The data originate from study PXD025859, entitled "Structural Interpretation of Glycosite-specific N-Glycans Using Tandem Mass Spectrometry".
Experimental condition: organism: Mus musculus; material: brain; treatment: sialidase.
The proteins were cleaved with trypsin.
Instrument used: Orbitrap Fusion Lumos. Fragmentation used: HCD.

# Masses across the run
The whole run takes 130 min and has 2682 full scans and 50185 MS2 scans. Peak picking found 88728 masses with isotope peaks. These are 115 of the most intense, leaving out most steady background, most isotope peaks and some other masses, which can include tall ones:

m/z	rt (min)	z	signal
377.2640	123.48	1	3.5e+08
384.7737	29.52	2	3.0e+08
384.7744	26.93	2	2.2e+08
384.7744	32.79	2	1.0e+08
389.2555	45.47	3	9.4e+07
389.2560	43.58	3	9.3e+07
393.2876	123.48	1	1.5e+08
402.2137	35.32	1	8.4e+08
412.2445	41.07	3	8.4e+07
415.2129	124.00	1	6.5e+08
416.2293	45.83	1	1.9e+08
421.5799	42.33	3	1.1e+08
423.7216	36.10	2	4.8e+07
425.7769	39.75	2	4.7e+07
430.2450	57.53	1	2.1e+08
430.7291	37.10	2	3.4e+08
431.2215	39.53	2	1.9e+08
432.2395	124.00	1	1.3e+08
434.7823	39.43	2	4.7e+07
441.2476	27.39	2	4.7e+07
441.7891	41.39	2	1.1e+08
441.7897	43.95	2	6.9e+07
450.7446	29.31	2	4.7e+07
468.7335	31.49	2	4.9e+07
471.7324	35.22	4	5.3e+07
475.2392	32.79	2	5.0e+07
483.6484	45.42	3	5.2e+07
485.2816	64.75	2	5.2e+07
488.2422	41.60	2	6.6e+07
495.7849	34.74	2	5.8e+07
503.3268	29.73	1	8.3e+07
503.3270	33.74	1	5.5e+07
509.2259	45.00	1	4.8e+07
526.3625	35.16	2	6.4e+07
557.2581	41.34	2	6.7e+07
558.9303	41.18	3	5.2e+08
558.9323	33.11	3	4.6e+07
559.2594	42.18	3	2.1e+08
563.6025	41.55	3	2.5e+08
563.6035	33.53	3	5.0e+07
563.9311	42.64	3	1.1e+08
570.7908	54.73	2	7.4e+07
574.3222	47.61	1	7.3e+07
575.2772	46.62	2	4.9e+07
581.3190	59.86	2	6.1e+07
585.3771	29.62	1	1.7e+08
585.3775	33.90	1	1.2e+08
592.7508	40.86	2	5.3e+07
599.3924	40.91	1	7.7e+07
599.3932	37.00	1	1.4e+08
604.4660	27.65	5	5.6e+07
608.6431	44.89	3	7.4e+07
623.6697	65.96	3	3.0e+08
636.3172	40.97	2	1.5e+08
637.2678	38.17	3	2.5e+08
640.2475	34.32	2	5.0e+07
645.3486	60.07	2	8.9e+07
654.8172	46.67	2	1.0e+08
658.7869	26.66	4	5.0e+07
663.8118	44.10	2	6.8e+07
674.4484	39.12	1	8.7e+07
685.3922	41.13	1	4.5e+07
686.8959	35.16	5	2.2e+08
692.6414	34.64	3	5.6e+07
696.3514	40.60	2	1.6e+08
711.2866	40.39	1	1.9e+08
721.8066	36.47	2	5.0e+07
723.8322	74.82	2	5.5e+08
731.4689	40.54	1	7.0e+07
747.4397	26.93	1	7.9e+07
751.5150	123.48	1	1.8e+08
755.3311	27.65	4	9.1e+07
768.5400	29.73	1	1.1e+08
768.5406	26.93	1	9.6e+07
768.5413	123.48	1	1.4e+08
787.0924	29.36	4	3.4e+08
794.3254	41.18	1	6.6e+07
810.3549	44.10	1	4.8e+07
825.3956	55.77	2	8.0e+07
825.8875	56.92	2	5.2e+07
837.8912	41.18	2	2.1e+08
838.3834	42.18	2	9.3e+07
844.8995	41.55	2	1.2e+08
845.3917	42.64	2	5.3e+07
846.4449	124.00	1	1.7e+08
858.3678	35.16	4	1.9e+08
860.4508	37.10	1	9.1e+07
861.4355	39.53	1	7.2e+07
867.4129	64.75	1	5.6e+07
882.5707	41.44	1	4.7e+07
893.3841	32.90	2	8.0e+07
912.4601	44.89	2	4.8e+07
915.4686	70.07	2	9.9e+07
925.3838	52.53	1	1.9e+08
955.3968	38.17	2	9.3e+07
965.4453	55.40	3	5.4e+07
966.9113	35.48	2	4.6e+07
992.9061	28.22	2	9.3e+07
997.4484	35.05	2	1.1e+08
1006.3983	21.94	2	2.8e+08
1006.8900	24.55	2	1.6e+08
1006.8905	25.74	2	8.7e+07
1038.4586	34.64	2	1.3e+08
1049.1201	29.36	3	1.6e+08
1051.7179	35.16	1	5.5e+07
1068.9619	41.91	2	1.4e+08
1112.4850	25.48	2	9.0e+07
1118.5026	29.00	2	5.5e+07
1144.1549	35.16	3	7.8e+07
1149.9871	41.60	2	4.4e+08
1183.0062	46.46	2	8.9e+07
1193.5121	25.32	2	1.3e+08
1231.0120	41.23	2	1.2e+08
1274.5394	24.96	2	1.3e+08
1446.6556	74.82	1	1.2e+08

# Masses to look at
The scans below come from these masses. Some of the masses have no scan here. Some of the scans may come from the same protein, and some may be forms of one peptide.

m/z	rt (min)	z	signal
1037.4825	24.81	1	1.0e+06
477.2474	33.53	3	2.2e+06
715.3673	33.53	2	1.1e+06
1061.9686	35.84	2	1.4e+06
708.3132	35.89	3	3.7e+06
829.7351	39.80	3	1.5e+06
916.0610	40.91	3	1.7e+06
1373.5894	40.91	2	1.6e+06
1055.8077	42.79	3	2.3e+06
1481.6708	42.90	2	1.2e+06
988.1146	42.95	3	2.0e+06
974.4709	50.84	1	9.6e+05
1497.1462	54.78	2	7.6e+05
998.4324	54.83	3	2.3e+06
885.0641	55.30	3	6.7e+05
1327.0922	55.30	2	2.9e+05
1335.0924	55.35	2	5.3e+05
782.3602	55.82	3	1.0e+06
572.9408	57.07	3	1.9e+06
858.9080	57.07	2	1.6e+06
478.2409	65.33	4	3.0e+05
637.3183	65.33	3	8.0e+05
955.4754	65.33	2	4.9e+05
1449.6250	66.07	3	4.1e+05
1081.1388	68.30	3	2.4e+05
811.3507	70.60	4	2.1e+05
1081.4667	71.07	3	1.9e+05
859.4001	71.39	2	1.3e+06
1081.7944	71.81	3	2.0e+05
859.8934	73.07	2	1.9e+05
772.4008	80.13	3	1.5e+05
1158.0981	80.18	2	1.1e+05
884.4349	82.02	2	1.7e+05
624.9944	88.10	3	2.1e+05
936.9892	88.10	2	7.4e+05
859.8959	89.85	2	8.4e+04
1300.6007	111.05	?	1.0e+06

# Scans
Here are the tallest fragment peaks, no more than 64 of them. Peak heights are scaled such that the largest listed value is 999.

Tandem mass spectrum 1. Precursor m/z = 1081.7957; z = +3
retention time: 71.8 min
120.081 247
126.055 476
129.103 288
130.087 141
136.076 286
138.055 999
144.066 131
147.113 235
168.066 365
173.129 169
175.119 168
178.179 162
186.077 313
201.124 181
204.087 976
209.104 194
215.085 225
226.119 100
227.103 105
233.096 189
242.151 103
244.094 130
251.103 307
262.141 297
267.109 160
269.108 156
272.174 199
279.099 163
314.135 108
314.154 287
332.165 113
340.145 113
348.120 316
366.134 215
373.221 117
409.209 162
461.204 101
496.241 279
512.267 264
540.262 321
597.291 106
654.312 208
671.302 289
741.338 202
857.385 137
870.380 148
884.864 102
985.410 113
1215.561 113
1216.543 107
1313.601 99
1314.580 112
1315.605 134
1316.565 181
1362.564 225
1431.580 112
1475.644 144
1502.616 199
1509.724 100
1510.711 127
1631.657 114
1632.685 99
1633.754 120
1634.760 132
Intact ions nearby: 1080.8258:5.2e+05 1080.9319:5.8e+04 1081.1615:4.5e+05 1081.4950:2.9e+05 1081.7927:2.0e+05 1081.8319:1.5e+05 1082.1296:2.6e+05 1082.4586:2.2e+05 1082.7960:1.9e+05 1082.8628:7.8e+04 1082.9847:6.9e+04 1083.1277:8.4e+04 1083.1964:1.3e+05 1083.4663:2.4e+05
Likeliest peptide: MTVAHMWFDNQ[Deamidated]IHEADTTEDQ[Deamidated]SGTSFDK
How sure: moderate
Could also be: MTVAHMWFDN[Deamidated]QIHEADTTEDQ[Deamidated]SGTSFDK (very low)
Too few site-determining ions to place the modification firmly.
Annotation (top candidate):
m/z 540.262: b5
m/z 262.141: y2
m/z 671.302: b6
m/z 129.103: y1-18
m/z 314.154: b3-18
m/z 496.241: y4
m/z 512.267: a5
m/z 120.081: immonium F
m/z 147.113: y1
m/z 215.085: b2-18
m/z 1362.564: b11
m/z 654.312: y6
m/z 741.338: y7
m/z 1502.616: y14
m/z 233.096: b2
m/z 409.209: y3
m/z 870.380: y8
m/z 1475.644: b12
m/z 130.087: y1-17
m/z 857.385: b7
m/z 1631.657: y15
m/z 340.145: int. AHM
m/z 332.165: b3
m/z 985.410: y9
m/z 1431.580: y13
m/z 597.291: y5
m/z 884.864: y16^2+

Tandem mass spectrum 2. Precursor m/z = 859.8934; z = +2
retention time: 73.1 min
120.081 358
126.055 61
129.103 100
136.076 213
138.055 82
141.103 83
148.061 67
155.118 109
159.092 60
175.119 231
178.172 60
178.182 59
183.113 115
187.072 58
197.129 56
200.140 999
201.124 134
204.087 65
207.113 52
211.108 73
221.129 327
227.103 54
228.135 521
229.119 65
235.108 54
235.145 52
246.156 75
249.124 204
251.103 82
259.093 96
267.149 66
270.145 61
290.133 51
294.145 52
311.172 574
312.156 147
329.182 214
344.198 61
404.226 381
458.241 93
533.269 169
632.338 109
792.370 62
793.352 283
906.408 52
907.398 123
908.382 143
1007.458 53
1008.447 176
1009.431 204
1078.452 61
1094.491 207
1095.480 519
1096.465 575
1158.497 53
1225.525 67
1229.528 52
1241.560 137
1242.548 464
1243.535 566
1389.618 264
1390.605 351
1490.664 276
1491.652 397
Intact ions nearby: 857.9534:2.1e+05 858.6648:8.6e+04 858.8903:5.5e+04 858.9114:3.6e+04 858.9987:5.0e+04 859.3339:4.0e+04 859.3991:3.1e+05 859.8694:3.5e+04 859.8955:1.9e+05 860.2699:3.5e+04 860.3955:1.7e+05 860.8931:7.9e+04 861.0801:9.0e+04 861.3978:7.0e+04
Likeliest peptide: NITFFSTN[Deamidated]C[Carbamidomethyl]VEGTAR at M+1
How sure: very low
Could also be: n/a
Annotation:
m/z 200.140: a2
m/z 311.172: b3-18
m/z 228.135: b2
m/z 1095.480: y10
m/z 1242.548: y11
m/z 404.226: y4
m/z 120.081: immonium F
m/z 221.129: int. TF-28
m/z 1490.664: y13
m/z 1389.618: y12
m/z 175.119: y1
m/z 329.182: b3
m/z 249.124: int. TF
m/z 1008.447: y9
m/z 533.269: y5
m/z 312.156: b3-17
m/z 201.124: int. VE-28
m/z 907.398: y8
m/z 632.338: y6
m/z 458.241: b4-18
m/z 246.156: y2
m/z 211.108: b2-17
m/z 1225.525: y11-17
m/z 229.119: int. VE
m/z 792.370: y7
m/z 1078.452: y10-17
m/z 187.072: int. EG
m/z 235.108: int. FS
m/z 207.113: int. FS-28

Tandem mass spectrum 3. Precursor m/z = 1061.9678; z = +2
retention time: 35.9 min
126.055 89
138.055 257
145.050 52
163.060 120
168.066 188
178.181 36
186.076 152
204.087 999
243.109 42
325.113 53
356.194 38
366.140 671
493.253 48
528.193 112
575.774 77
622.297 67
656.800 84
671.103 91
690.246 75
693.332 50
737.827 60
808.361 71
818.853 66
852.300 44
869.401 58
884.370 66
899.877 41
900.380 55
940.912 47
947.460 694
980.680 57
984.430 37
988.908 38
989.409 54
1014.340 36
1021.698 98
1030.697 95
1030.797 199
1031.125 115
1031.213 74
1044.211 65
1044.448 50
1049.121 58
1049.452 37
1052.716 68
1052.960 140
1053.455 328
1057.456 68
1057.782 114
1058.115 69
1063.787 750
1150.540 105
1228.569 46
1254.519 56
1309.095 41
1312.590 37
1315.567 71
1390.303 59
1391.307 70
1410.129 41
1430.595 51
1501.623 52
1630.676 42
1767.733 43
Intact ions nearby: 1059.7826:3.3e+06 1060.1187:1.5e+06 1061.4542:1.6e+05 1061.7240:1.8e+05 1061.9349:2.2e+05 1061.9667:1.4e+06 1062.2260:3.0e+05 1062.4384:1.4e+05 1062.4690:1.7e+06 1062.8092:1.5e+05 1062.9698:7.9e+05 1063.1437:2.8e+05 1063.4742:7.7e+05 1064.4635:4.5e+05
Likeliest peptide: NQIHEADTTEDQSGTSFDK
How sure: very high
Could also be: n/a
Annotation:
m/z 1053.455: precursor-17^2+
m/z 1052.960: precursor-18^2+
m/z 808.361: b7
m/z 1315.567: y12
m/z 622.297: b5
m/z 884.370: y16^2+
m/z 869.401: y8
m/z 1254.519: b11
m/z 989.409: b18^2+ 13C
m/z 1501.623: y14
m/z 1430.595: y13
m/z 693.332: b6
m/z 493.253: b4
m/z 940.912: y17^2+
m/z 1767.733: y16
m/z 243.109: b2
m/z 1630.676: y15
m/z 356.194: b3
m/z 988.908: b18^2+
m/z 984.430: y9

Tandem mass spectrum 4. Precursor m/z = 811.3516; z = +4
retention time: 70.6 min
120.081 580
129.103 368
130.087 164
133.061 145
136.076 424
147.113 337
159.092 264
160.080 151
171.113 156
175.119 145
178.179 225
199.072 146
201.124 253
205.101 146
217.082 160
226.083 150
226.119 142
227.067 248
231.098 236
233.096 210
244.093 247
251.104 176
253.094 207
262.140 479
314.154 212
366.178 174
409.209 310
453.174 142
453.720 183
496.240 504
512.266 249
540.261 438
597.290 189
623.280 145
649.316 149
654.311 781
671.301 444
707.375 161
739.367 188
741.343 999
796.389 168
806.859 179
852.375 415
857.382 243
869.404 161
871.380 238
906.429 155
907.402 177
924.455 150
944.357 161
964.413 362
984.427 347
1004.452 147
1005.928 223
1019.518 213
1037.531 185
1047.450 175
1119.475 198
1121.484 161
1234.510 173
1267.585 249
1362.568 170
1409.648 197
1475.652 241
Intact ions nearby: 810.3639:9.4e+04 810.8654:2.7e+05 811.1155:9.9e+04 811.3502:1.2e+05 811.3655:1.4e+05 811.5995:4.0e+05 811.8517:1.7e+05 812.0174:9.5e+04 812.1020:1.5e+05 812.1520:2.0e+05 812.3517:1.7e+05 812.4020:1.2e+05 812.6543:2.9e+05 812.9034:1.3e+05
Relative to scan 3, this peptide measures about 1119.46 Da heavier. Shared peaks include scan 3's y8 and y9. Shifted by that mass: that scan's b2 to 1362.568 (b11 here), b3 to 1475.652 (b12 here).
Likeliest peptide: MTVAHMWFDN[Deamidated]QIHEADTTEDQSGTSFDK
How sure: moderate
Could also be: MTVAHMWFDNQ[Deamidated]IHEADTTEDQSGTSFDK (very low)
Too few site-determining ions to place the modification firmly.
Annotation (top candidate):
m/z 741.343: y7
m/z 654.311: y6
m/z 120.081: immonium F
m/z 496.240: y4
m/z 262.140: y2
m/z 671.301: b6
m/z 540.261: b5
m/z 852.375: y8-17
m/z 129.103: y1-18
m/z 964.413: b16^2+
m/z 984.427: y9
m/z 147.113: y1
m/z 409.209: y3
m/z 159.092: immonium W
m/z 201.124: int. TV
m/z 512.266: a5
m/z 244.093: int. N[Deamidated]Q
m/z 857.382: b7
m/z 1475.652: b12
m/z 871.380: b14^2+
m/z 231.098: int. TE
m/z 1005.928: b17-18^2+
m/z 314.154: b3-18
m/z 233.096: b2
m/z 1119.475: b9
m/z 597.290: y5
m/z 806.859: b13^2+
m/z 1234.510: b10
m/z 1362.568: b11
m/z 130.087: y1-17
m/z 869.404: y8
m/z 217.082: int. DT
m/z 171.113: int. VA
m/z 1004.452: b8
m/z 199.072: int. DT-18
m/z 205.101: a2
m/z 453.174: int. HEAD

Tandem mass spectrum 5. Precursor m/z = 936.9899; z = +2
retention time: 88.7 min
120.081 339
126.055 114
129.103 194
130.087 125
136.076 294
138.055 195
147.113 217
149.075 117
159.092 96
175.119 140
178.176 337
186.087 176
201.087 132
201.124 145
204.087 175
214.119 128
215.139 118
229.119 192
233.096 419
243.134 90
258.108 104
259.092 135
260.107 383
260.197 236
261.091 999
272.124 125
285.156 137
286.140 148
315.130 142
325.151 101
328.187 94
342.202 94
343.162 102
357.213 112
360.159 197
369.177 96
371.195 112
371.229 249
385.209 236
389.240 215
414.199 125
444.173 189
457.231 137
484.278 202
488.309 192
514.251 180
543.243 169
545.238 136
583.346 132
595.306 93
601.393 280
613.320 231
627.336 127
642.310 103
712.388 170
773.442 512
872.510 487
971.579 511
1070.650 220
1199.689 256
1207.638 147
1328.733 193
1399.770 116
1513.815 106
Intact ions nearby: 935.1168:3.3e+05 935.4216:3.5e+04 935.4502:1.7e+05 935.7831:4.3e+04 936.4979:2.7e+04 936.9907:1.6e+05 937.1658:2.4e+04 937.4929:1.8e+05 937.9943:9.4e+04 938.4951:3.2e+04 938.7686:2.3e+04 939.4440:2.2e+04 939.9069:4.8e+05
Likeliest peptide: MQ[Deamidated]VNAEEVVVGDLVEIK
How sure: very high
Could also be: n/a
Annotation:
m/z 261.091: b2
m/z 773.442: y7
m/z 971.579: y9
m/z 872.510: y8
m/z 233.096: a2
m/z 601.393: y5
m/z 1199.689: y11
m/z 371.229: y3-18
m/z 260.197: y2
m/z 385.209: int. VGDL
m/z 1070.650: y10
m/z 147.113: y1
m/z 389.240: y3
m/z 360.159: b3
m/z 129.103: y1-18
m/z 1328.733: y12
m/z 229.119: int. Q[Deamidated]V
m/z 488.309: y4
m/z 444.173: int. NAEE
m/z 186.087: int. NA
m/z 286.140: int. GDL
m/z 201.124: int. Q[Deamidated]V-28
m/z 315.130: int. NAE
m/z 285.156: int. VNA
m/z 457.231: int. EEVV
m/z 545.238: b5
m/z 259.092: int. EE
m/z 201.087: int. AE
m/z 214.119: int. VN
m/z 130.087: y1-17
m/z 414.199: int. Q[Deamidated]VNA
m/z 272.124: int. VGD
m/z 215.139: int. EI-28
m/z 1399.770: y13
m/z 371.195: int. VVGD
m/z 1513.815: y14
m/z 343.162: int. Q[Deamidated]VN
m/z 328.187: int. EVV
m/z 342.202: int. LVE
m/z 243.134: int. EI

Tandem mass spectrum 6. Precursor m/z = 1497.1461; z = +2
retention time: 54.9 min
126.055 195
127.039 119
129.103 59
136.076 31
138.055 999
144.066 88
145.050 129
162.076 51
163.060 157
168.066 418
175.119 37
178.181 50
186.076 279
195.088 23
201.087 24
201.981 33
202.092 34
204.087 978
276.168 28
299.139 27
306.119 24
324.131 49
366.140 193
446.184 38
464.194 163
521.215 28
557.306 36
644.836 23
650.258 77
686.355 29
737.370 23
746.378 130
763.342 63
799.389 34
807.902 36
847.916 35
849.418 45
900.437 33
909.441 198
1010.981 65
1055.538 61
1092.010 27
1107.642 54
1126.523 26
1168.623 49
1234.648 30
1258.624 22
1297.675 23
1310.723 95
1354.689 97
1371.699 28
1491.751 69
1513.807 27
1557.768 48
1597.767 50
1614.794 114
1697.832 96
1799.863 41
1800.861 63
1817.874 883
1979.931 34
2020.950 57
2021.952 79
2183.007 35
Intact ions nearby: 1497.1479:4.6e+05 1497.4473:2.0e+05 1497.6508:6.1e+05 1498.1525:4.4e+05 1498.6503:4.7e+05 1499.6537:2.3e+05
Likeliest peptide: YYHGELSYLN[Glycan:HexNAc2Hex6]VTR
How sure: high
Could also be: n/a
Annotation:
m/z 138.055: HexNAc fragment oxonium
m/z 204.087: HexNAc oxonium
m/z 1817.874: Y1
m/z 168.066: HexNAc-2H2O oxonium
m/z 186.076: HexNAc-H2O oxonium
m/z 909.441: Y1^2+
m/z 366.140: HexHexNAc oxonium
m/z 464.194: b3
m/z 1614.794: Y0
m/z 144.066: HexNAc fragment oxonium
m/z 2021.952: Y2 13C
m/z 650.258: b5
m/z 1010.981: Y2^2+
m/z 763.342: b6
m/z 2020.950: Y2
m/z 324.131: int. HGE
m/z 446.184: b3-18
m/z 175.119: y1
m/z 807.902: Y0^2+
m/z 2183.007: Y3
m/z 136.076: immonium Y
m/z 276.168: y2
m/z 521.215: b4
m/z 1092.010: Y3^2+
m/z 299.139: a2
m/z 1126.523: b9
m/z 306.119: int. HGE-18
m/z 644.836: y11^2+
m/z 195.088: int. HG

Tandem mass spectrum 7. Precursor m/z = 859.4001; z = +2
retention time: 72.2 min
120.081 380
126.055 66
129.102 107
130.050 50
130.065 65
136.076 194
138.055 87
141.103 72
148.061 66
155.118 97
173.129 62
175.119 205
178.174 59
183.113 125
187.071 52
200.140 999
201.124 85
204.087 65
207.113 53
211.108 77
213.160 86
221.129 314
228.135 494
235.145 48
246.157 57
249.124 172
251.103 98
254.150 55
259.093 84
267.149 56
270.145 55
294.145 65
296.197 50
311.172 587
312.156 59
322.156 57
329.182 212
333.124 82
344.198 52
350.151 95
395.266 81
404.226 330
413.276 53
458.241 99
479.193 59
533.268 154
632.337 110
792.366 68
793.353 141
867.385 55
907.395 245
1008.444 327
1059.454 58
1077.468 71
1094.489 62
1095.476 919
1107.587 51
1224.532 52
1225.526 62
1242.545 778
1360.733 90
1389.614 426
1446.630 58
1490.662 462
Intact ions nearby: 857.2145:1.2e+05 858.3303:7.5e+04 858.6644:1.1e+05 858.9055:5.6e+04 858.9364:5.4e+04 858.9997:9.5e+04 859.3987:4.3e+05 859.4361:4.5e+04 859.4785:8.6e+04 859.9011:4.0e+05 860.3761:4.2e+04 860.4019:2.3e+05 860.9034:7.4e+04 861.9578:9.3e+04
Likeliest peptide: NITFFSTN[Deamidated]C[Carbamidomethyl]VEGTAR
How sure: very high
Could also be: n/a
Annotation:
m/z 200.140: a2
m/z 1095.476: y10
m/z 1242.545: y11
m/z 311.172: b3-18
m/z 228.135: b2
m/z 1490.662: y13
m/z 1389.614: y12
m/z 120.081: immonium F
m/z 404.226: y4
m/z 1008.444: y9
m/z 221.129: int. TF-28
m/z 907.395: y8
m/z 329.182: b3
m/z 175.119: y1
m/z 249.124: int. TF
m/z 533.268: y5
m/z 632.337: y6
m/z 458.241: b4-18
m/z 211.108: b2-17
m/z 1077.468: y10-18
m/z 792.366: y7
m/z 1225.526: y11-17
m/z 312.156: b3-17
m/z 246.157: y2
m/z 187.071: int. EG
m/z 1224.532: y11-18

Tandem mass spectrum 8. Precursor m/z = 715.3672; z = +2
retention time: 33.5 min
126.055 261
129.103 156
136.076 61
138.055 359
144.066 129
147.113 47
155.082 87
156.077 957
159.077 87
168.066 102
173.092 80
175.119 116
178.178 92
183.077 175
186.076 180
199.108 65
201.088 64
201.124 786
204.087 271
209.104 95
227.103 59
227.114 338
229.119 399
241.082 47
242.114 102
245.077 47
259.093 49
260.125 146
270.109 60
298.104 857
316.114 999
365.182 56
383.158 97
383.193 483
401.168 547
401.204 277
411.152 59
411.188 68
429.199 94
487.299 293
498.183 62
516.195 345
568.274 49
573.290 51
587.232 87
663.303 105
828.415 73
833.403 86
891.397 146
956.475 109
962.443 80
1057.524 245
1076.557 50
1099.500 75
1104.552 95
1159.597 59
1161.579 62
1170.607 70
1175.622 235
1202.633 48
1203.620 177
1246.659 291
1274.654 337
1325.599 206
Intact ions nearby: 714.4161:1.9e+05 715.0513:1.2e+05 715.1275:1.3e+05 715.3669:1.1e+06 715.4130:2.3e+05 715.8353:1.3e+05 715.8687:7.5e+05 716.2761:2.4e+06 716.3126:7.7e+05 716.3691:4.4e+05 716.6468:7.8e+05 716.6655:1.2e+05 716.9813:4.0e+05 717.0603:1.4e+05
Likeliest peptide: TGTLTQNRMTVAH
How sure: very high
Could also be: n/a
Annotation:
m/z 156.077: y1
m/z 227.114: y2
m/z 1274.654: b12
m/z 1246.659: a12
m/z 1057.524: y9
m/z 1175.622: a11
m/z 1203.620: b11
m/z 260.125: b3
m/z 956.475: y8
m/z 242.114: b3-18
m/z 209.104: y2-18
m/z 1104.552: b10
m/z 159.077: b2
m/z 828.415: y7
m/z 1170.607: y10
m/z 1076.557: a10

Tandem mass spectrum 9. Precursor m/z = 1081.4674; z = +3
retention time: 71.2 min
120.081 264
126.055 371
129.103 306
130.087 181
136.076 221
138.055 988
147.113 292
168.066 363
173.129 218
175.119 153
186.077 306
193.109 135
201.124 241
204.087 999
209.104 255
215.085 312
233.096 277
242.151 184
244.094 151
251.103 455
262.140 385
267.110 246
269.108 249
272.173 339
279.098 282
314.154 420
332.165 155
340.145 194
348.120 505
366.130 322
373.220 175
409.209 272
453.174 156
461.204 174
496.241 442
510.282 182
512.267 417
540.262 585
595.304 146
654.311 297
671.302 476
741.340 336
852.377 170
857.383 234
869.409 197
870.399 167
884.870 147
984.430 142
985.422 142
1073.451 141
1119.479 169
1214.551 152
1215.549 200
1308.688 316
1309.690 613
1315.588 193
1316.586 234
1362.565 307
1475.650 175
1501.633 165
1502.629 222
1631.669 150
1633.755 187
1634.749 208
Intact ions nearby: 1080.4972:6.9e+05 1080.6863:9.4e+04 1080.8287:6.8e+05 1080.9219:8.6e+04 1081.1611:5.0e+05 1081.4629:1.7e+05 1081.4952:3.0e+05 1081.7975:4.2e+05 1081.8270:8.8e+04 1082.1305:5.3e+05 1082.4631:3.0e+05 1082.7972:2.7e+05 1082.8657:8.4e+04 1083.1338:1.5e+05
Compared with scan 3, this peptide measures about 1119.46 Da heavier. Shared peaks include scan 3's y8, y9 and y14. Shifted by that mass: that scan's b2 to 1362.565 (b11 here), b3 to 1475.650 (b12 here).
Likeliest peptide: MTVAHMWFDNQ[Deamidated]IHEADTTEDQSGTSFDK
How sure: moderate
Could also be: MTVAHMWFDN[Deamidated]QIHEADTTEDQSGTSFDK (very low)
Too few site-determining ions to place the modification firmly.
Annotation (top candidate):
m/z 540.262: b5
m/z 671.302: b6
m/z 496.241: y4
m/z 314.154: b3-18
m/z 512.267: a5
m/z 262.140: y2
m/z 741.340: y7
m/z 215.085: b2-18
m/z 1362.565: b11
m/z 129.103: y1-18
m/z 654.311: y6
m/z 147.113: y1
m/z 233.096: b2
m/z 409.209: y3
m/z 120.081: immonium F
m/z 857.383: b7
m/z 1502.629: y14 13C
m/z 869.409: y8
m/z 340.145: int. AHM
m/z 130.087: y1-17
m/z 1475.650: b12
m/z 852.377: y8-17
m/z 1119.479: b9
m/z 1501.633: y14
m/z 453.174: int. HEAD
m/z 332.165: b3
m/z 984.430: y9

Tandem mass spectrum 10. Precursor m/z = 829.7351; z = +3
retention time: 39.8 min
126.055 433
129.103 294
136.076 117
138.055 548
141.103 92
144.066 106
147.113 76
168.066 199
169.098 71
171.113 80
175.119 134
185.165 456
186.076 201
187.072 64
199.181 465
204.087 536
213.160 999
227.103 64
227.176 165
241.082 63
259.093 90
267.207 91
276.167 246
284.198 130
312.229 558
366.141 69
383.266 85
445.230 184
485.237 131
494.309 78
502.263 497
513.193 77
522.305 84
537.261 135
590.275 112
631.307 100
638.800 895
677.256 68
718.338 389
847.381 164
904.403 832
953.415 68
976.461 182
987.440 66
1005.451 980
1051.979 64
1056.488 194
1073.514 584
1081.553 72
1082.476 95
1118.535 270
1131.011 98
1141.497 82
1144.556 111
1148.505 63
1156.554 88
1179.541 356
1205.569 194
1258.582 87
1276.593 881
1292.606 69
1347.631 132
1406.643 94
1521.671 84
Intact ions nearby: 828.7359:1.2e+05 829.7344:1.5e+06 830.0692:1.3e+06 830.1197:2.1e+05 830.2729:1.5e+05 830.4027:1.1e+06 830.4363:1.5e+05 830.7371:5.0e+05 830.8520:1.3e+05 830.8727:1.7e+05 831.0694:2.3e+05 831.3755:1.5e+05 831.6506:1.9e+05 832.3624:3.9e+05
Likeliest peptide: IISAHGC[Carbamidomethyl]KVDNSSLTGESEPQ[Deamidated]TR
How sure: very high
Could also be: n/a
Annotation:
m/z 1005.451: y9
m/z 904.403: y8
m/z 502.263: y4
m/z 199.181: a2
m/z 718.338: y6
m/z 1118.535: y10
m/z 276.167: y2
m/z 1205.569: y11
m/z 227.176: b2
m/z 847.381: y7
m/z 175.119: y1
m/z 485.237: y4-17
m/z 631.307: y5
m/z 1131.011: y21^2+
m/z 1406.643: y13
m/z 1521.671: y14
m/z 522.305: b5
m/z 494.309: a5
m/z 1081.553: b10
m/z 1292.606: y12
m/z 987.440: y9-18
m/z 1051.979: y19^2+

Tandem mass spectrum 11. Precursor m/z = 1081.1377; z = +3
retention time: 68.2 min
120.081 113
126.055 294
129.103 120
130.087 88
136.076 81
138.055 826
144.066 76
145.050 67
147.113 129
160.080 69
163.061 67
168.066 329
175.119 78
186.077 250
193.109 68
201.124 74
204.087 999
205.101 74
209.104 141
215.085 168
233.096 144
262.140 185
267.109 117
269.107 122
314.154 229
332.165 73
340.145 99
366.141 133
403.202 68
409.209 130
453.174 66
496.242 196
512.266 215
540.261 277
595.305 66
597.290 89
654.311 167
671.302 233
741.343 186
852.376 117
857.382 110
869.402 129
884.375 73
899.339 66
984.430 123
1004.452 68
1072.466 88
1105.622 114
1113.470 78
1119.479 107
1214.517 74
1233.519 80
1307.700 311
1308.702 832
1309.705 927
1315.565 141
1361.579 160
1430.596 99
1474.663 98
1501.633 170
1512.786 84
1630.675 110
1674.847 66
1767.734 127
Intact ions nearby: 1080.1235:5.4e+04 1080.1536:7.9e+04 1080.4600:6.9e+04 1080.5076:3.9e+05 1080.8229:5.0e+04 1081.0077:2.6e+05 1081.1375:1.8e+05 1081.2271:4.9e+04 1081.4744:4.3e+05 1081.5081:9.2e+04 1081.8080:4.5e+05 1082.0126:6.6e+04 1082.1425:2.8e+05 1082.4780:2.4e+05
Compared with scan 3, the neutral mass is about 1118.47 Da heavier. Shared peaks include that scan's y8, y9, y12, y13, y14, y15, y16 and y16^2+. Shifted by that mass: that scan's b2 to 1361.579 (b11 here), b3 to 1474.663 (b12 here).
Likeliest peptide: MTVAHMWFDNQIHEADTTEDQSGTSFDK
How sure: very high
Could also be: n/a
Annotation:
m/z 540.261: b5
m/z 671.302: b6
m/z 314.154: b3-18
m/z 512.266: a5
m/z 496.242: y4
m/z 741.343: y7
m/z 262.140: y2
m/z 1501.633: y14
m/z 215.085: b2-18
m/z 654.311: y6
m/z 1361.579: b11
m/z 233.096: b2
m/z 1315.565: y12
m/z 409.209: y3
m/z 147.113: y1
m/z 869.402: y8
m/z 1767.734: y16
m/z 984.430: y9
m/z 129.103: y1-18
m/z 852.376: y8-17
m/z 120.081: immonium F
m/z 1630.675: y15
m/z 857.382: b7
m/z 1119.479: b9
m/z 340.145: int. AHM
m/z 1430.596: y13
m/z 1474.663: b12
m/z 597.290: y5
m/z 130.087: y1-17
m/z 1233.519: b10
m/z 1113.470: y10
m/z 1214.517: y11
m/z 205.101: a2
m/z 884.375: y16^2+
m/z 332.165: b3
m/z 1004.452: b8
m/z 403.202: b4
m/z 453.174: int. HEAD

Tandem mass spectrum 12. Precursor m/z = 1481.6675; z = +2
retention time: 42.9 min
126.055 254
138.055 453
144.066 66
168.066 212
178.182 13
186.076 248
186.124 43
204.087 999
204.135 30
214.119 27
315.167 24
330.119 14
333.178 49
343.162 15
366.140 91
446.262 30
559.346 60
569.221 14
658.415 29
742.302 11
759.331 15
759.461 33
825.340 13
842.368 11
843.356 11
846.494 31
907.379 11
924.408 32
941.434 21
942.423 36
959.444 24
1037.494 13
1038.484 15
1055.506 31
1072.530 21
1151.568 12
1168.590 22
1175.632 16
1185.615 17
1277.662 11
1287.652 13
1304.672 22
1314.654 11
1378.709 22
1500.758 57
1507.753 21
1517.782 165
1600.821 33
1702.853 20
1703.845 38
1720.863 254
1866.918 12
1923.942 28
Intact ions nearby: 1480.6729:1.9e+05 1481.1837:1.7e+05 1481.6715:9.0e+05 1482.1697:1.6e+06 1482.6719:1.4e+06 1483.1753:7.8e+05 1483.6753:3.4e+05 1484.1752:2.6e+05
Likeliest peptide: NVETNNSTVLIEGK with an N-glycan of composition HexNAc4Hex3Fuc1 (+1444.534 Da); the site is not settled
How sure: high
Could also be: n/a
Annotation:
m/z 204.087: HexNAc oxonium
m/z 138.055: HexNAc fragment oxonium
m/z 1720.863: Y1
m/z 186.076: HexNAc-H2O oxonium
m/z 168.066: HexNAc-2H2O oxonium
m/z 1517.782: Y0
m/z 366.140: HexHexNAc oxonium
m/z 144.066: HexNAc fragment oxonium
m/z 559.346: y5
m/z 333.178: y3
m/z 186.124: a2
m/z 942.423: b9-17
m/z 759.461: y7
m/z 846.494: y8
m/z 1055.506: b10-17
m/z 204.135: y2
m/z 446.262: y4
m/z 658.415: y6
m/z 1923.942: Y2
m/z 214.119: b2
m/z 959.444: b9
m/z 315.167: a3
m/z 1304.672: y12
m/z 1168.590: b11-17
m/z 1072.530: b10
m/z 941.434: b9-18
m/z 1185.615: b11
m/z 1175.632: y11
m/z 343.162: b3
m/z 759.331: b7
m/z 1287.652: y12-17
m/z 1866.918: Y1+Fuc
m/z 1314.654: b12
m/z 843.356: b8-17
m/z 842.368: b8-18
m/z 742.302: b7-17

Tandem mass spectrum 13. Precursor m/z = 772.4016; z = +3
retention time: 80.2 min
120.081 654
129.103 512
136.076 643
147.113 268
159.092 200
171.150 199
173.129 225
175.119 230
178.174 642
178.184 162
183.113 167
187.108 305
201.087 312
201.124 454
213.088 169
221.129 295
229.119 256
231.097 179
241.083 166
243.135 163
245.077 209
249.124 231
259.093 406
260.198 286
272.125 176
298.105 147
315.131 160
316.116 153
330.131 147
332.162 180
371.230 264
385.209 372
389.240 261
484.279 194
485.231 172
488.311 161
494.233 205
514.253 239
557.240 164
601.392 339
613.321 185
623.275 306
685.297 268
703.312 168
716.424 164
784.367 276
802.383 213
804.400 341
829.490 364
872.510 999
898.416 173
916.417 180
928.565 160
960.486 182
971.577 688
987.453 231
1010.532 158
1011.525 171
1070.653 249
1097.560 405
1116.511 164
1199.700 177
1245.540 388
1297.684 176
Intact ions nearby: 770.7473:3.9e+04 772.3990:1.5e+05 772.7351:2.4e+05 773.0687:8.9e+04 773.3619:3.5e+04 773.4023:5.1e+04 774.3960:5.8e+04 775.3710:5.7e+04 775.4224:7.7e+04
Compared with scan 5, the neutral mass is about 442.22 Da heavier. The peaks in common include scan 5's y2, y3, y4, y5, y8, y9, y10 and y11. Moved by the same mass: scan 5's b2 to 703.312 (b6 here), b3 to 802.383 (b7 here), b5 to 987.453 (b9 here).
Likeliest peptide: EGEKMQVNAEEVVVGDLVEIK
How sure: very high
Could also be: n/a
Annotation:
m/z 872.510: y8
m/z 971.577: y9
m/z 129.103: y1-18
m/z 201.124: int. EV-28
m/z 259.093: int. EE
m/z 1245.540: b11
m/z 385.209: int. VGDL
m/z 601.392: y5
m/z 201.087: int. AE
m/z 623.275: b11^2+
m/z 260.198: y2
m/z 784.367: b7-18
m/z 147.113: y1
m/z 685.297: b6-18
m/z 371.230: y3-18
m/z 389.240: y3
m/z 229.119: int. EV
m/z 1070.653: y10
m/z 987.453: b9
m/z 802.383: b7
m/z 494.233: b9^2+
m/z 916.417: b8
m/z 231.097: int. EE-28
m/z 1199.700: y11
m/z 272.125: int. VGD
m/z 898.416: b8-18
m/z 485.231: b9-18^2+
m/z 703.312: b6
m/z 241.083: int. EE-18
m/z 716.424: y6
m/z 557.240: b5-18
m/z 1116.511: b10
m/z 243.135: int. EI
m/z 488.311: y4
m/z 315.131: int. NAE
m/z 316.116: b3
m/z 298.105: b3-18
m/z 330.131: int. AEE

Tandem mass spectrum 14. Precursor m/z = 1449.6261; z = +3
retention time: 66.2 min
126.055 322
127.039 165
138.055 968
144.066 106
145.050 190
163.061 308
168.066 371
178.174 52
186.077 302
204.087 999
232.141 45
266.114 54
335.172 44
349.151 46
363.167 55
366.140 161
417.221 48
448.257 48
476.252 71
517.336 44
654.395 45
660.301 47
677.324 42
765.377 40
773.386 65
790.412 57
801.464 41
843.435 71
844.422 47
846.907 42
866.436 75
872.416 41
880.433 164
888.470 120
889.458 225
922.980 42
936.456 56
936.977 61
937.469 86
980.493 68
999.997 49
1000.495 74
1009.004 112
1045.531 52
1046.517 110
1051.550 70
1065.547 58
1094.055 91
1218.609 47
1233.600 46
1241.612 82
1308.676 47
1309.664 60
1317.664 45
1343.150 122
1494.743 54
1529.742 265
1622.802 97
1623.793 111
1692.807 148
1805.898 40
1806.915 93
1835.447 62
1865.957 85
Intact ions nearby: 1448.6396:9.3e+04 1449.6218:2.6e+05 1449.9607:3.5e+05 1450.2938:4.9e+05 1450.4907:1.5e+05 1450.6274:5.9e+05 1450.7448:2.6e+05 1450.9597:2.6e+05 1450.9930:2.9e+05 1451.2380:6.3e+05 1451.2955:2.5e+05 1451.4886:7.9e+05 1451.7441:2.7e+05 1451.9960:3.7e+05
Likeliest peptide: AN[Glycan:HexNAc2Hex9]YSLQIYPDESHYFHSVALK
How sure: high
Could also be: n/a
Annotation:
m/z 204.087: HexNAc oxonium
m/z 138.055: HexNAc fragment oxonium
m/z 168.066: HexNAc-2H2O oxonium
m/z 186.077: HexNAc-H2O oxonium
m/z 1529.742: y13
m/z 366.140: HexHexNAc oxonium
m/z 1692.807: y14
m/z 1343.150: Y1^2+
m/z 144.066: HexNAc fragment oxonium
m/z 1241.612: Y0^2+
m/z 773.386: b7-17
m/z 790.412: b7
m/z 936.456: b8-17
m/z 660.301: b6-17
m/z 349.151: b3
m/z 654.395: y6
m/z 1317.664: y11
m/z 517.336: y5
m/z 846.907: y14^2+
m/z 677.324: b6
m/z 801.464: y7
m/z 765.377: y13^2+
m/z 1805.898: y15

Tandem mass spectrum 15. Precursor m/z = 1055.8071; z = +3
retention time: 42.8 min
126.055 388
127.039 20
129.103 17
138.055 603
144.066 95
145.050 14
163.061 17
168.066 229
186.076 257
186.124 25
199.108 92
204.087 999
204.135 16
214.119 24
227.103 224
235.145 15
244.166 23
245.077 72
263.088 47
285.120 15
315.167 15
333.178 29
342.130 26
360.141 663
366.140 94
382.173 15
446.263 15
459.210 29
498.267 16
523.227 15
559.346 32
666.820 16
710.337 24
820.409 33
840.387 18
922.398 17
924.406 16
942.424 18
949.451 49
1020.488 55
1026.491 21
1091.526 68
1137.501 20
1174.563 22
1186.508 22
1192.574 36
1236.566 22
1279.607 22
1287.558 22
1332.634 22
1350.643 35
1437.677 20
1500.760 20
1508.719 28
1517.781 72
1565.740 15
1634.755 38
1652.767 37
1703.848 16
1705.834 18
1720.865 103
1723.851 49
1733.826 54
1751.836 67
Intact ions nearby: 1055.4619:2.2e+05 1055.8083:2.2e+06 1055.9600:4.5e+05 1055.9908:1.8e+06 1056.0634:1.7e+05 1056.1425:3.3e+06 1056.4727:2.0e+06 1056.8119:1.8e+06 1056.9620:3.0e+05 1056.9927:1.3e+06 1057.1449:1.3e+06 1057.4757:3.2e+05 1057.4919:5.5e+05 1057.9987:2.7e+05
Likeliest peptide: NVETNNSTVLIEGK plus an N-glycan near 1648 Da; its composition is open
How sure: high
Could also be: n/a
Annotation:
m/z 204.087: HexNAc oxonium
m/z 138.055: HexNAc fragment oxonium
m/z 186.076: HexNAc-H2O oxonium
m/z 168.066: HexNAc-2H2O oxonium
m/z 1720.865: Y1
m/z 144.066: HexNAc fragment oxonium
m/z 366.140: HexHexNAc oxonium
m/z 1517.781: Y0
m/z 559.346: y5
m/z 333.178: y3
m/z 186.124: a2
m/z 214.119: b2
m/z 942.424: b9-17
m/z 129.103: y1-18
m/z 204.135: y2
m/z 315.167: a3
m/z 446.263: y4

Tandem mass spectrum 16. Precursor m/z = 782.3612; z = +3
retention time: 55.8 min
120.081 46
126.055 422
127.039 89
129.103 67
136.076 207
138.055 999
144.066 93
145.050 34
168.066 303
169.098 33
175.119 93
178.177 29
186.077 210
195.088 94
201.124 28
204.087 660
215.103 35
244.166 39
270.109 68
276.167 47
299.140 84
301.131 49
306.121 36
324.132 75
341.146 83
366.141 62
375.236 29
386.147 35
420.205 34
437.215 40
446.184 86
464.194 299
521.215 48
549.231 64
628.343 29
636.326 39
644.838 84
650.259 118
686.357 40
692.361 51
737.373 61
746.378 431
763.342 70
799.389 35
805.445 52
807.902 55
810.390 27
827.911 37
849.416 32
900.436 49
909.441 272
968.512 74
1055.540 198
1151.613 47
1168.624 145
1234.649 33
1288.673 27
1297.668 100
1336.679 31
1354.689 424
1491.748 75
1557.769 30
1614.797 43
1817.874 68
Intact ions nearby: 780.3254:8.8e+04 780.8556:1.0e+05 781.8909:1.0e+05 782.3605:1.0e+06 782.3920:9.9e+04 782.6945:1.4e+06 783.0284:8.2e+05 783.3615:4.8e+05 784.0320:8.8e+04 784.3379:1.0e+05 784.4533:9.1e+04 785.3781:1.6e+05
Likeliest peptide: YYHGELSYLN[Glycan:HexNAc2Hex2]VTR
How sure: high
Could also be: n/a
Annotation:
m/z 138.055: HexNAc fragment oxonium
m/z 204.087: HexNAc oxonium
m/z 168.066: HexNAc-2H2O oxonium
m/z 464.194: b3
m/z 909.441: Y1^2+
m/z 186.077: HexNAc-H2O oxonium
m/z 136.076: immonium Y
m/z 650.259: b5
m/z 195.088: int. HG
m/z 175.119: y1
m/z 144.066: HexNAc fragment oxonium
m/z 446.184: b3-18
m/z 299.140: a2
m/z 644.838: y11^2+
m/z 324.132: int. HGE
m/z 763.342: b6
m/z 1817.874: Y1
m/z 366.141: HexHexNAc oxonium
m/z 807.902: Y0^2+
m/z 301.131: int. YH
m/z 521.215: b4
m/z 1151.613: y10
m/z 276.167: y2
m/z 1614.797: Y0
m/z 437.215: int. HGEL
m/z 636.326: y11-17^2+
m/z 306.121: int. HGE-18
m/z 375.236: y3
m/z 201.124: int. LS
m/z 1288.673: y11

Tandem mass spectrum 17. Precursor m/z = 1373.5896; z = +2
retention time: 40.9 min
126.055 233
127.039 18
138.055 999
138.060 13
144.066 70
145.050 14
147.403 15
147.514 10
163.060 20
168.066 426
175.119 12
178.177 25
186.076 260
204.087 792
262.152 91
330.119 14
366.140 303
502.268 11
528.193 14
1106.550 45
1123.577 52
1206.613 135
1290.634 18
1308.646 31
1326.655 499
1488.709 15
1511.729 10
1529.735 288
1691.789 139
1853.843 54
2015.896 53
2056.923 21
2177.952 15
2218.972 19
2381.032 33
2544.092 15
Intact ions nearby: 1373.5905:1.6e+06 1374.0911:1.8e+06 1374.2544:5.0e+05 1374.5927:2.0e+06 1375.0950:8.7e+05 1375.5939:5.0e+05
Likeliest peptide: LAYATIN[Glycan:HexNAc4Hex5]DSR
How sure: high
Could also be: n/a
Annotation:
m/z 138.055: HexNAc fragment oxonium
m/z 204.087: HexNAc oxonium
m/z 1326.655: Y1
m/z 168.066: HexNAc-2H2O oxonium
m/z 366.140: HexHexNAc oxonium
m/z 1529.735: Y2
m/z 186.076: HexNAc-H2O oxonium
m/z 1691.789: Y3
m/z 262.152: y2
m/z 144.066: HexNAc fragment oxonium
m/z 1853.843: Y4
m/z 2015.896: Y5
m/z 1123.577: Y0
m/z 528.193: Hex2HexNAc oxonium
m/z 175.119: y1
m/z 502.268: b5-18

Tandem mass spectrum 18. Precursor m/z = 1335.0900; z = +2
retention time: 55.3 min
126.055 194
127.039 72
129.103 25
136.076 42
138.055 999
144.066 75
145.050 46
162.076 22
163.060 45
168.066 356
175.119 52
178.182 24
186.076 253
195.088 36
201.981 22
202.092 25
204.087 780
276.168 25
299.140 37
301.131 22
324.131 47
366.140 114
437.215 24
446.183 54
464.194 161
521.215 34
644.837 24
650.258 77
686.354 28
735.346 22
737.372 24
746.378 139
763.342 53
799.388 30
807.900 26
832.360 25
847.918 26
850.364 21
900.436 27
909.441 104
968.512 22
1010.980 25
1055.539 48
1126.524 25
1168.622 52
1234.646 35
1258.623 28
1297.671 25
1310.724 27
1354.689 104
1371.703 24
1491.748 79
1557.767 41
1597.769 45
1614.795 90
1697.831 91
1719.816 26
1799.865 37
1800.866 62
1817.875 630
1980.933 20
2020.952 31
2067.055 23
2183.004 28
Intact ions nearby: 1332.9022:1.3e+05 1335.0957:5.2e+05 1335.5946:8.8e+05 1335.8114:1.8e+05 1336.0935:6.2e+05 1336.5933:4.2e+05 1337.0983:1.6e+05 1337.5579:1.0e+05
Likeliest peptide: YYHGELSYLN[Glycan:HexNAc2Hex4]VTR
How sure: high
Could also be: n/a
Annotation:
m/z 138.055: HexNAc fragment oxonium
m/z 204.087: HexNAc oxonium
m/z 1817.875: Y1
m/z 168.066: HexNAc-2H2O oxonium
m/z 186.076: HexNAc-H2O oxonium
m/z 464.194: b3
m/z 366.140: HexHexNAc oxonium
m/z 909.441: Y1^2+
m/z 1614.795: Y0
m/z 650.258: b5
m/z 144.066: HexNAc fragment oxonium
m/z 446.183: b3-18
m/z 763.342: b6
m/z 175.119: y1
m/z 324.131: int. HGE
m/z 136.076: immonium Y
m/z 299.140: a2
m/z 195.088: int. HG
m/z 521.215: b4
m/z 2020.952: Y2
m/z 2183.004: Y3
m/z 807.900: Y0^2+
m/z 1126.524: b9
m/z 1010.980: Y2^2+
m/z 276.168: y2
m/z 832.360: b7-18
m/z 644.837: y11^2+
m/z 437.215: int. HGEL
m/z 301.131: int. YH
m/z 735.346: a6

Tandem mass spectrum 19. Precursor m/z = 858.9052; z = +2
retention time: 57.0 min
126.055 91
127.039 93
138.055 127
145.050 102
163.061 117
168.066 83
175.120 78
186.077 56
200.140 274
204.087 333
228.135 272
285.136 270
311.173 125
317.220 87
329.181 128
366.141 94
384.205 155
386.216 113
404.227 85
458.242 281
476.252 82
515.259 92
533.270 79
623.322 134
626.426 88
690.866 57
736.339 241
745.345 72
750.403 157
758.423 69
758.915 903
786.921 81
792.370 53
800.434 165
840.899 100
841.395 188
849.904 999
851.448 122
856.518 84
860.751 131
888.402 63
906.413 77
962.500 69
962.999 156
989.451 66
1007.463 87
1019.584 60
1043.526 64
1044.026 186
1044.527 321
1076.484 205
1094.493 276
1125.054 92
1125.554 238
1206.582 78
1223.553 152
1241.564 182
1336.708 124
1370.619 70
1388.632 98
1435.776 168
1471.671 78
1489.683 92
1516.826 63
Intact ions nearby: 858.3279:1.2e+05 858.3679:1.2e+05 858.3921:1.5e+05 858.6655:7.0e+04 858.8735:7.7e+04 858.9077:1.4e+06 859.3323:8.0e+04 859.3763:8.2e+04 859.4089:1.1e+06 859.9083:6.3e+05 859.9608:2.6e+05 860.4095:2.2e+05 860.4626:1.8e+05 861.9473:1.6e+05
Compared with scan 7, this peptide measures about 0.99 Da lighter. Recurring here: that scan's b2, b3, y1, y4, y5 and y7. Shifted by that mass: scan 7's y8 to 906.413, y9 to 1007.463, y10 to 1094.493, y11 to 1241.564, y12 to 1388.632.
Likeliest peptide: NITFFSTNC[Carbamidomethyl]VEGTAR
How sure: very high
Could also be: n/a
Annotation:
m/z 849.904: precursor-18^2+
m/z 458.242: b4-18
m/z 1094.493: y10
m/z 200.140: a2
m/z 228.135: b2
m/z 736.339: y13-18^2+
m/z 1076.484: y10-18
m/z 1241.564: y11
m/z 1223.553: y11-18
m/z 623.322: b5
m/z 329.181: b3
m/z 311.173: b3-18
m/z 386.216: y4-18
m/z 1388.632: y12
m/z 515.259: y5-18
m/z 1489.683: y13
m/z 1007.463: y9
m/z 404.227: y4
m/z 476.252: b4
m/z 533.270: y5
m/z 175.120: y1
m/z 1471.671: b13
m/z 906.413: y8
m/z 745.345: y13^2+
m/z 1370.619: b12
m/z 989.451: y9-18
m/z 888.402: y8-18
m/z 792.370: y7

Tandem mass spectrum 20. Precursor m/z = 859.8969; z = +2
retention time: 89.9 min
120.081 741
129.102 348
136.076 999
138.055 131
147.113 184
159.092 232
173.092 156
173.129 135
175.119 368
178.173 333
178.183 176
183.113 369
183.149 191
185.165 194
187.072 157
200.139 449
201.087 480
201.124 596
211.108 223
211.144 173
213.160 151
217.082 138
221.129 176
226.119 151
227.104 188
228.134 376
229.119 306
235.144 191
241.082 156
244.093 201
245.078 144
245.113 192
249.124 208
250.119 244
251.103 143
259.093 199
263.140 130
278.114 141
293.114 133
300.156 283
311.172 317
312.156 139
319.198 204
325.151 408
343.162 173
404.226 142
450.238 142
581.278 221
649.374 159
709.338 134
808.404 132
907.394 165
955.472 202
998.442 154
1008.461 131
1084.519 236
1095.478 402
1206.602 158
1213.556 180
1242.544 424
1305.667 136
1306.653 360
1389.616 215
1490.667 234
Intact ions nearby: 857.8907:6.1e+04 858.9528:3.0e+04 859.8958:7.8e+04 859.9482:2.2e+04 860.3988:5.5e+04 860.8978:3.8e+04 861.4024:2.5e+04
Likeliest peptide: NITFFSTN[Deamidated]C[Carbamidomethyl]VEGTAR at M+1
How sure: high
Could also be: n/a
Annotation:
m/z 120.081: immonium F
m/z 200.139: a2
m/z 1242.544: y11
m/z 1095.478: y10
m/z 228.134: b2
m/z 175.119: y1
m/z 311.172: b3-18
m/z 1490.667: y13
m/z 211.108: b2-17
m/z 1389.616: y12
m/z 907.394: y8
m/z 404.226: y4
m/z 312.156: b3-17

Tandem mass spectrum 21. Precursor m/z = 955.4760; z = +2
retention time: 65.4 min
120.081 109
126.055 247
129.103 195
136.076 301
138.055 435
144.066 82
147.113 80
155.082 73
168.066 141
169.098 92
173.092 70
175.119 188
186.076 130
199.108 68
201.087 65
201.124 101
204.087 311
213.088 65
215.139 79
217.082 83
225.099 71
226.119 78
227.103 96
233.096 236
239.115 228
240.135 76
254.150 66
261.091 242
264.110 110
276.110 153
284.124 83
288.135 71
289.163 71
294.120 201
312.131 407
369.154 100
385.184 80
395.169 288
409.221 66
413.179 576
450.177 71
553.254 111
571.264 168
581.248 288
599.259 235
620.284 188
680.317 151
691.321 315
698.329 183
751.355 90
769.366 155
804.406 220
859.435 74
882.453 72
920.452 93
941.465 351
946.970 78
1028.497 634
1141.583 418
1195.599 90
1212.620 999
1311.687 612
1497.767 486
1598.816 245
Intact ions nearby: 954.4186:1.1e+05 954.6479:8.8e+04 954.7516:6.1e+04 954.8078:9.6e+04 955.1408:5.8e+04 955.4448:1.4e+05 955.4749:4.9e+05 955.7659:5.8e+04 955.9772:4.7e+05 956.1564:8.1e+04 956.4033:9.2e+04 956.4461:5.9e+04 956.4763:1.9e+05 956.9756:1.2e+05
Likeliest peptide: SSHTWVALSHIAGLC[Carbamidomethyl]N[Deamidated]R
How sure: high
Could also be: n/a
Annotation:
m/z 1212.620: y11
m/z 1028.497: y9
m/z 1311.687: y12
m/z 413.179: b4
m/z 1497.767: y13
m/z 1141.583: y10
m/z 312.131: b3
m/z 941.465: y8
m/z 691.321: y6
m/z 395.169: b4-18
m/z 581.248: b5-18
m/z 1598.816: y14
m/z 599.259: b5
m/z 239.115: int. HT
m/z 804.406: y7
m/z 294.120: b3-18
m/z 175.119: y1
m/z 620.284: y5
m/z 698.329: b6
m/z 571.264: a5
m/z 769.366: b7
m/z 680.317: b6-18
m/z 201.124: int. LS
m/z 751.355: b7-18
m/z 1195.599: y11-17
m/z 385.184: a4
m/z 859.435: y15-18^2+
m/z 882.453: b8
m/z 450.177: y3
m/z 225.099: int. SH
m/z 288.135: int. TW
m/z 409.221: int. ALSH

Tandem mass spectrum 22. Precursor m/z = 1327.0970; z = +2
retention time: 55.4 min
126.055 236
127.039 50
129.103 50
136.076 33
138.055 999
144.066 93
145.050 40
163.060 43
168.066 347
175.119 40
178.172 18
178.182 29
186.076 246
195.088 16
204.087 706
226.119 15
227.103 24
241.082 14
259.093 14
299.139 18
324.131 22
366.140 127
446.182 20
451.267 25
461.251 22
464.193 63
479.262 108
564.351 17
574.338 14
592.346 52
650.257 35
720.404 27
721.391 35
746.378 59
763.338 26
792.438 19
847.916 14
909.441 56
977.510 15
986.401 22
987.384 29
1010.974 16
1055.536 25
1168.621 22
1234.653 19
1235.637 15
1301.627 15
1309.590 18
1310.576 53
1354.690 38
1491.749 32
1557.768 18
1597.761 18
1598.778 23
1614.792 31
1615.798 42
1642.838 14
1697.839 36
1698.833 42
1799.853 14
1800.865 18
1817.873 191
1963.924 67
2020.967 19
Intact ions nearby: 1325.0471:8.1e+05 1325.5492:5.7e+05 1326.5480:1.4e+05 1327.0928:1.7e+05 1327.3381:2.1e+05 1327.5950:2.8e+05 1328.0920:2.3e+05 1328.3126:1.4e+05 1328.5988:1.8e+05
Likeliest peptide: YYHGELSYLNVTR, glycosylated (about 1038 Da of glycan, composition uncertain)
How sure: high
Could also be: n/a
Annotation:
m/z 138.055: HexNAc fragment oxonium
m/z 204.087: HexNAc oxonium
m/z 168.066: HexNAc-2H2O oxonium
m/z 186.076: HexNAc-H2O oxonium
m/z 1817.873: Y1
m/z 366.140: HexHexNAc oxonium
m/z 144.066: HexNAc fragment oxonium
m/z 1963.924: Y1+Fuc
m/z 464.193: b3
m/z 909.441: Y1^2+
m/z 1615.798: Y0 13C
m/z 175.119: y1
m/z 650.257: b5
m/z 136.076: immonium Y
m/z 1614.792: Y0
m/z 763.338: b6
m/z 324.131: int. HGE
m/z 446.182: b3-18
m/z 2020.967: Y2
m/z 299.139: a2
m/z 1010.974: Y2^2+
m/z 195.088: int. HG

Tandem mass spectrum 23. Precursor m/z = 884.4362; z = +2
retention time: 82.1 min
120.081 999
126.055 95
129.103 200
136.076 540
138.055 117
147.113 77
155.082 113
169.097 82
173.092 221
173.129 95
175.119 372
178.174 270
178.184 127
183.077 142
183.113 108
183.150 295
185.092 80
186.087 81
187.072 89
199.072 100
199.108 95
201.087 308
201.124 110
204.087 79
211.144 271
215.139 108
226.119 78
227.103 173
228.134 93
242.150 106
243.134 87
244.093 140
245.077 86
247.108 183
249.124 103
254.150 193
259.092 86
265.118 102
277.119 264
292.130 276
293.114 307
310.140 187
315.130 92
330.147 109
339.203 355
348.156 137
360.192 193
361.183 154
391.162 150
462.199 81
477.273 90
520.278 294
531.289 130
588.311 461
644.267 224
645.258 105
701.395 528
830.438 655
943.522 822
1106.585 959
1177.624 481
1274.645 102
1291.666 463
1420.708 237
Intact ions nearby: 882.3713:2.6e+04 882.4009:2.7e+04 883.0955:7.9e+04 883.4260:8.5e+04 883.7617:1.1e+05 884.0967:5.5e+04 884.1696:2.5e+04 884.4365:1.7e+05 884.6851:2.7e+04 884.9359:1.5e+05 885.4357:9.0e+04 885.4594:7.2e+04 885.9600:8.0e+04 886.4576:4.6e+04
Likeliest peptide: EAFQ[Deamidated]NAYLELGGLGER
How sure: very high
Could also be: n/a
Annotation:
m/z 120.081: immonium F
m/z 1106.585: y10
m/z 943.522: y9
m/z 830.438: y8
m/z 136.076: immonium Y
m/z 701.395: y7
m/z 1177.624: y11
m/z 1291.666: y12
m/z 588.311: y6
m/z 175.119: y1
m/z 201.087: b2
m/z 277.119: int. FQ[Deamidated]
m/z 1420.708: y13
m/z 644.267: b6-18
m/z 173.092: a2
m/z 361.183: y3
m/z 391.162: int. FQ[Deamidated]N
m/z 183.077: b2-18
m/z 244.093: int. Q[Deamidated]N
m/z 348.156: b3
m/z 531.289: y5
m/z 330.147: b3-18
m/z 215.139: int. LE-28
m/z 645.258: b6-17
m/z 249.124: int. FQ[Deamidated]-28
m/z 1274.645: y12-17
m/z 228.134: int. LGG
m/z 315.130: int. Q[Deamidated]NA
m/z 187.072: int. GE
m/z 243.134: int. LE
m/z 462.199: int. AFQ[Deamidated]N
m/z 186.087: int. NA

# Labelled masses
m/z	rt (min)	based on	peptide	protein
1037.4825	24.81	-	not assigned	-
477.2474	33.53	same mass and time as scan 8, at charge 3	TGTLTQNRMTVAH	Atp1a3 (or a close relative)
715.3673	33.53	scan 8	TGTLTQNRMTVAH	Atp1a3 (or a close relative)
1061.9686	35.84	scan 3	NQIHEADTTEDQSGTSFDK	Atp1a3
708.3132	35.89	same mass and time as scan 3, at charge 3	NQIHEADTTEDQSGTSFDK	Atp1a3
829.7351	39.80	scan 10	IISAHGC[Carbamidomethyl]KVDNSSLTGESEPQ[Deamidated]TR	Atp1a3 (or a close relative)
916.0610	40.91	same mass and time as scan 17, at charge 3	LAYATIN[Glycan:HexNAc4Hex5]DSR	Dpp6
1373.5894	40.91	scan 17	LAYATIN[Glycan:HexNAc4Hex5]DSR	Dpp6
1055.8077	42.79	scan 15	NVETNNSTVLIEGK with an N-glycan of about 1648 Da, composition not settled	Dpp6
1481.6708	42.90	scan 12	NVETNNSTVLIEGK with an N-glycan of composition HexNAc4Hex3Fuc1 (+1444.534 Da); the site is not settled	Dpp6
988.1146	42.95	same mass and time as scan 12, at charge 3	NVETNNSTVLIEGK with an N-glycan of composition HexNAc4Hex3Fuc1 (+1444.534 Da); the site is not settled	Dpp6
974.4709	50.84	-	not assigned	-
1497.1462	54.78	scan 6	YYHGELSYLN[Glycan:HexNAc2Hex6]VTR	Ctsd
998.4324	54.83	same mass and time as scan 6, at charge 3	YYHGELSYLN[Glycan:HexNAc2Hex6]VTR	Ctsd
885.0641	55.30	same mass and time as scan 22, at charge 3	YYHGELSYLNVTR, glycosylated (about 1038 Da of glycan, composition uncertain)	Ctsd
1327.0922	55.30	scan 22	YYHGELSYLNVTR with an N-glycan of about 1038 Da, composition not settled	Ctsd
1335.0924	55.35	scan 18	YYHGELSYLN[Glycan:HexNAc2Hex4]VTR	Ctsd
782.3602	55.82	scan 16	YYHGELSYLN[Glycan:HexNAc2Hex2]VTR	Ctsd
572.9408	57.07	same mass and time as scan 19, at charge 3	NITFFSTNC[Carbamidomethyl]VEGTAR	Atp1a3
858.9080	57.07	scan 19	NITFFSTNC[Carbamidomethyl]VEGTAR	Atp1a3
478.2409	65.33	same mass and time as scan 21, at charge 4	SSHTWVALSHIAGLC[Carbamidomethyl]N[Deamidated]R	Atp1a3
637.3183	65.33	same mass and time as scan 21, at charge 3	SSHTWVALSHIAGLC[Carbamidomethyl]N[Deamidated]R	Atp1a3
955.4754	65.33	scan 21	SSHTWVALSHIAGLC[Carbamidomethyl]N[Deamidated]R	Atp1a3
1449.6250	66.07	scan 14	AN[Glycan:HexNAc2Hex9]YSLQIYPDESHYFHSVALK	Dpp6
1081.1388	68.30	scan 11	MTVAHMWFDNQIHEADTTEDQSGTSFDK	Atp1a3
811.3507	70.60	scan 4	MTVAHMWFDN[Deamidated]QIHEADTTEDQSGTSFDK (site uncertain)	Atp1a3
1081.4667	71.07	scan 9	MTVAHMWFDNQ[Deamidated]IHEADTTEDQSGTSFDK (site uncertain)	Atp1a3
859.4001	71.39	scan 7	NITFFSTN[Deamidated]C[Carbamidomethyl]VEGTAR	Atp1a3
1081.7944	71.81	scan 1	MTVAHMWFDNQ[Deamidated]IHEADTTEDQ[Deamidated]SGTSFDK (site uncertain)	Atp1a3
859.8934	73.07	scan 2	NITFFSTN[Deamidated]C[Carbamidomethyl]VEGTAR at M+1 (only a guess)	Atp1a3, if the peptide is right
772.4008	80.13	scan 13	EGEKMQVNAEEVVVGDLVEIK	Atp1a3
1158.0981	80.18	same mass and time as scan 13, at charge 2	EGEKMQVNAEEVVVGDLVEIK	Atp1a3
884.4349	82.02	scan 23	EAFQ[Deamidated]NAYLELGGLGER	Atp1a3 (or a close relative)
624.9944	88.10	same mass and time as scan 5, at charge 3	MQ[Deamidated]VNAEEVVVGDLVEIK	Atp1a3
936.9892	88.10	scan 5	MQ[Deamidated]VNAEEVVVGDLVEIK	Atp1a3
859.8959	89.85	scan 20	NITFFSTN[Deamidated]C[Carbamidomethyl]VEGTAR at M+1	Atp1a3
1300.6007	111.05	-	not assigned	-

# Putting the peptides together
- Scans 1, 3, 4, 5, 7, 8, 9, 10, 11, 13, 19, 20, 21 and 23: 9 peptides of Sodium/potassium-transporting ATPase subunit alpha-3 (Atp1a3, Q6PIC6). These scans cover residues 164-184, 195-217, 231-245, 368-420 and 526-541 of its 1013 residues. 3 of the peptides could also come from a close relative. Scan 2 may belong here too.
- Scans 12, 14, 15 and 17: 3 peptides of A-type potassium channel modulatory protein DPP6 (Dpp6, Q9Z218). These scans cover residues 108-121, 252-261 and 751-771 of its 804 residues.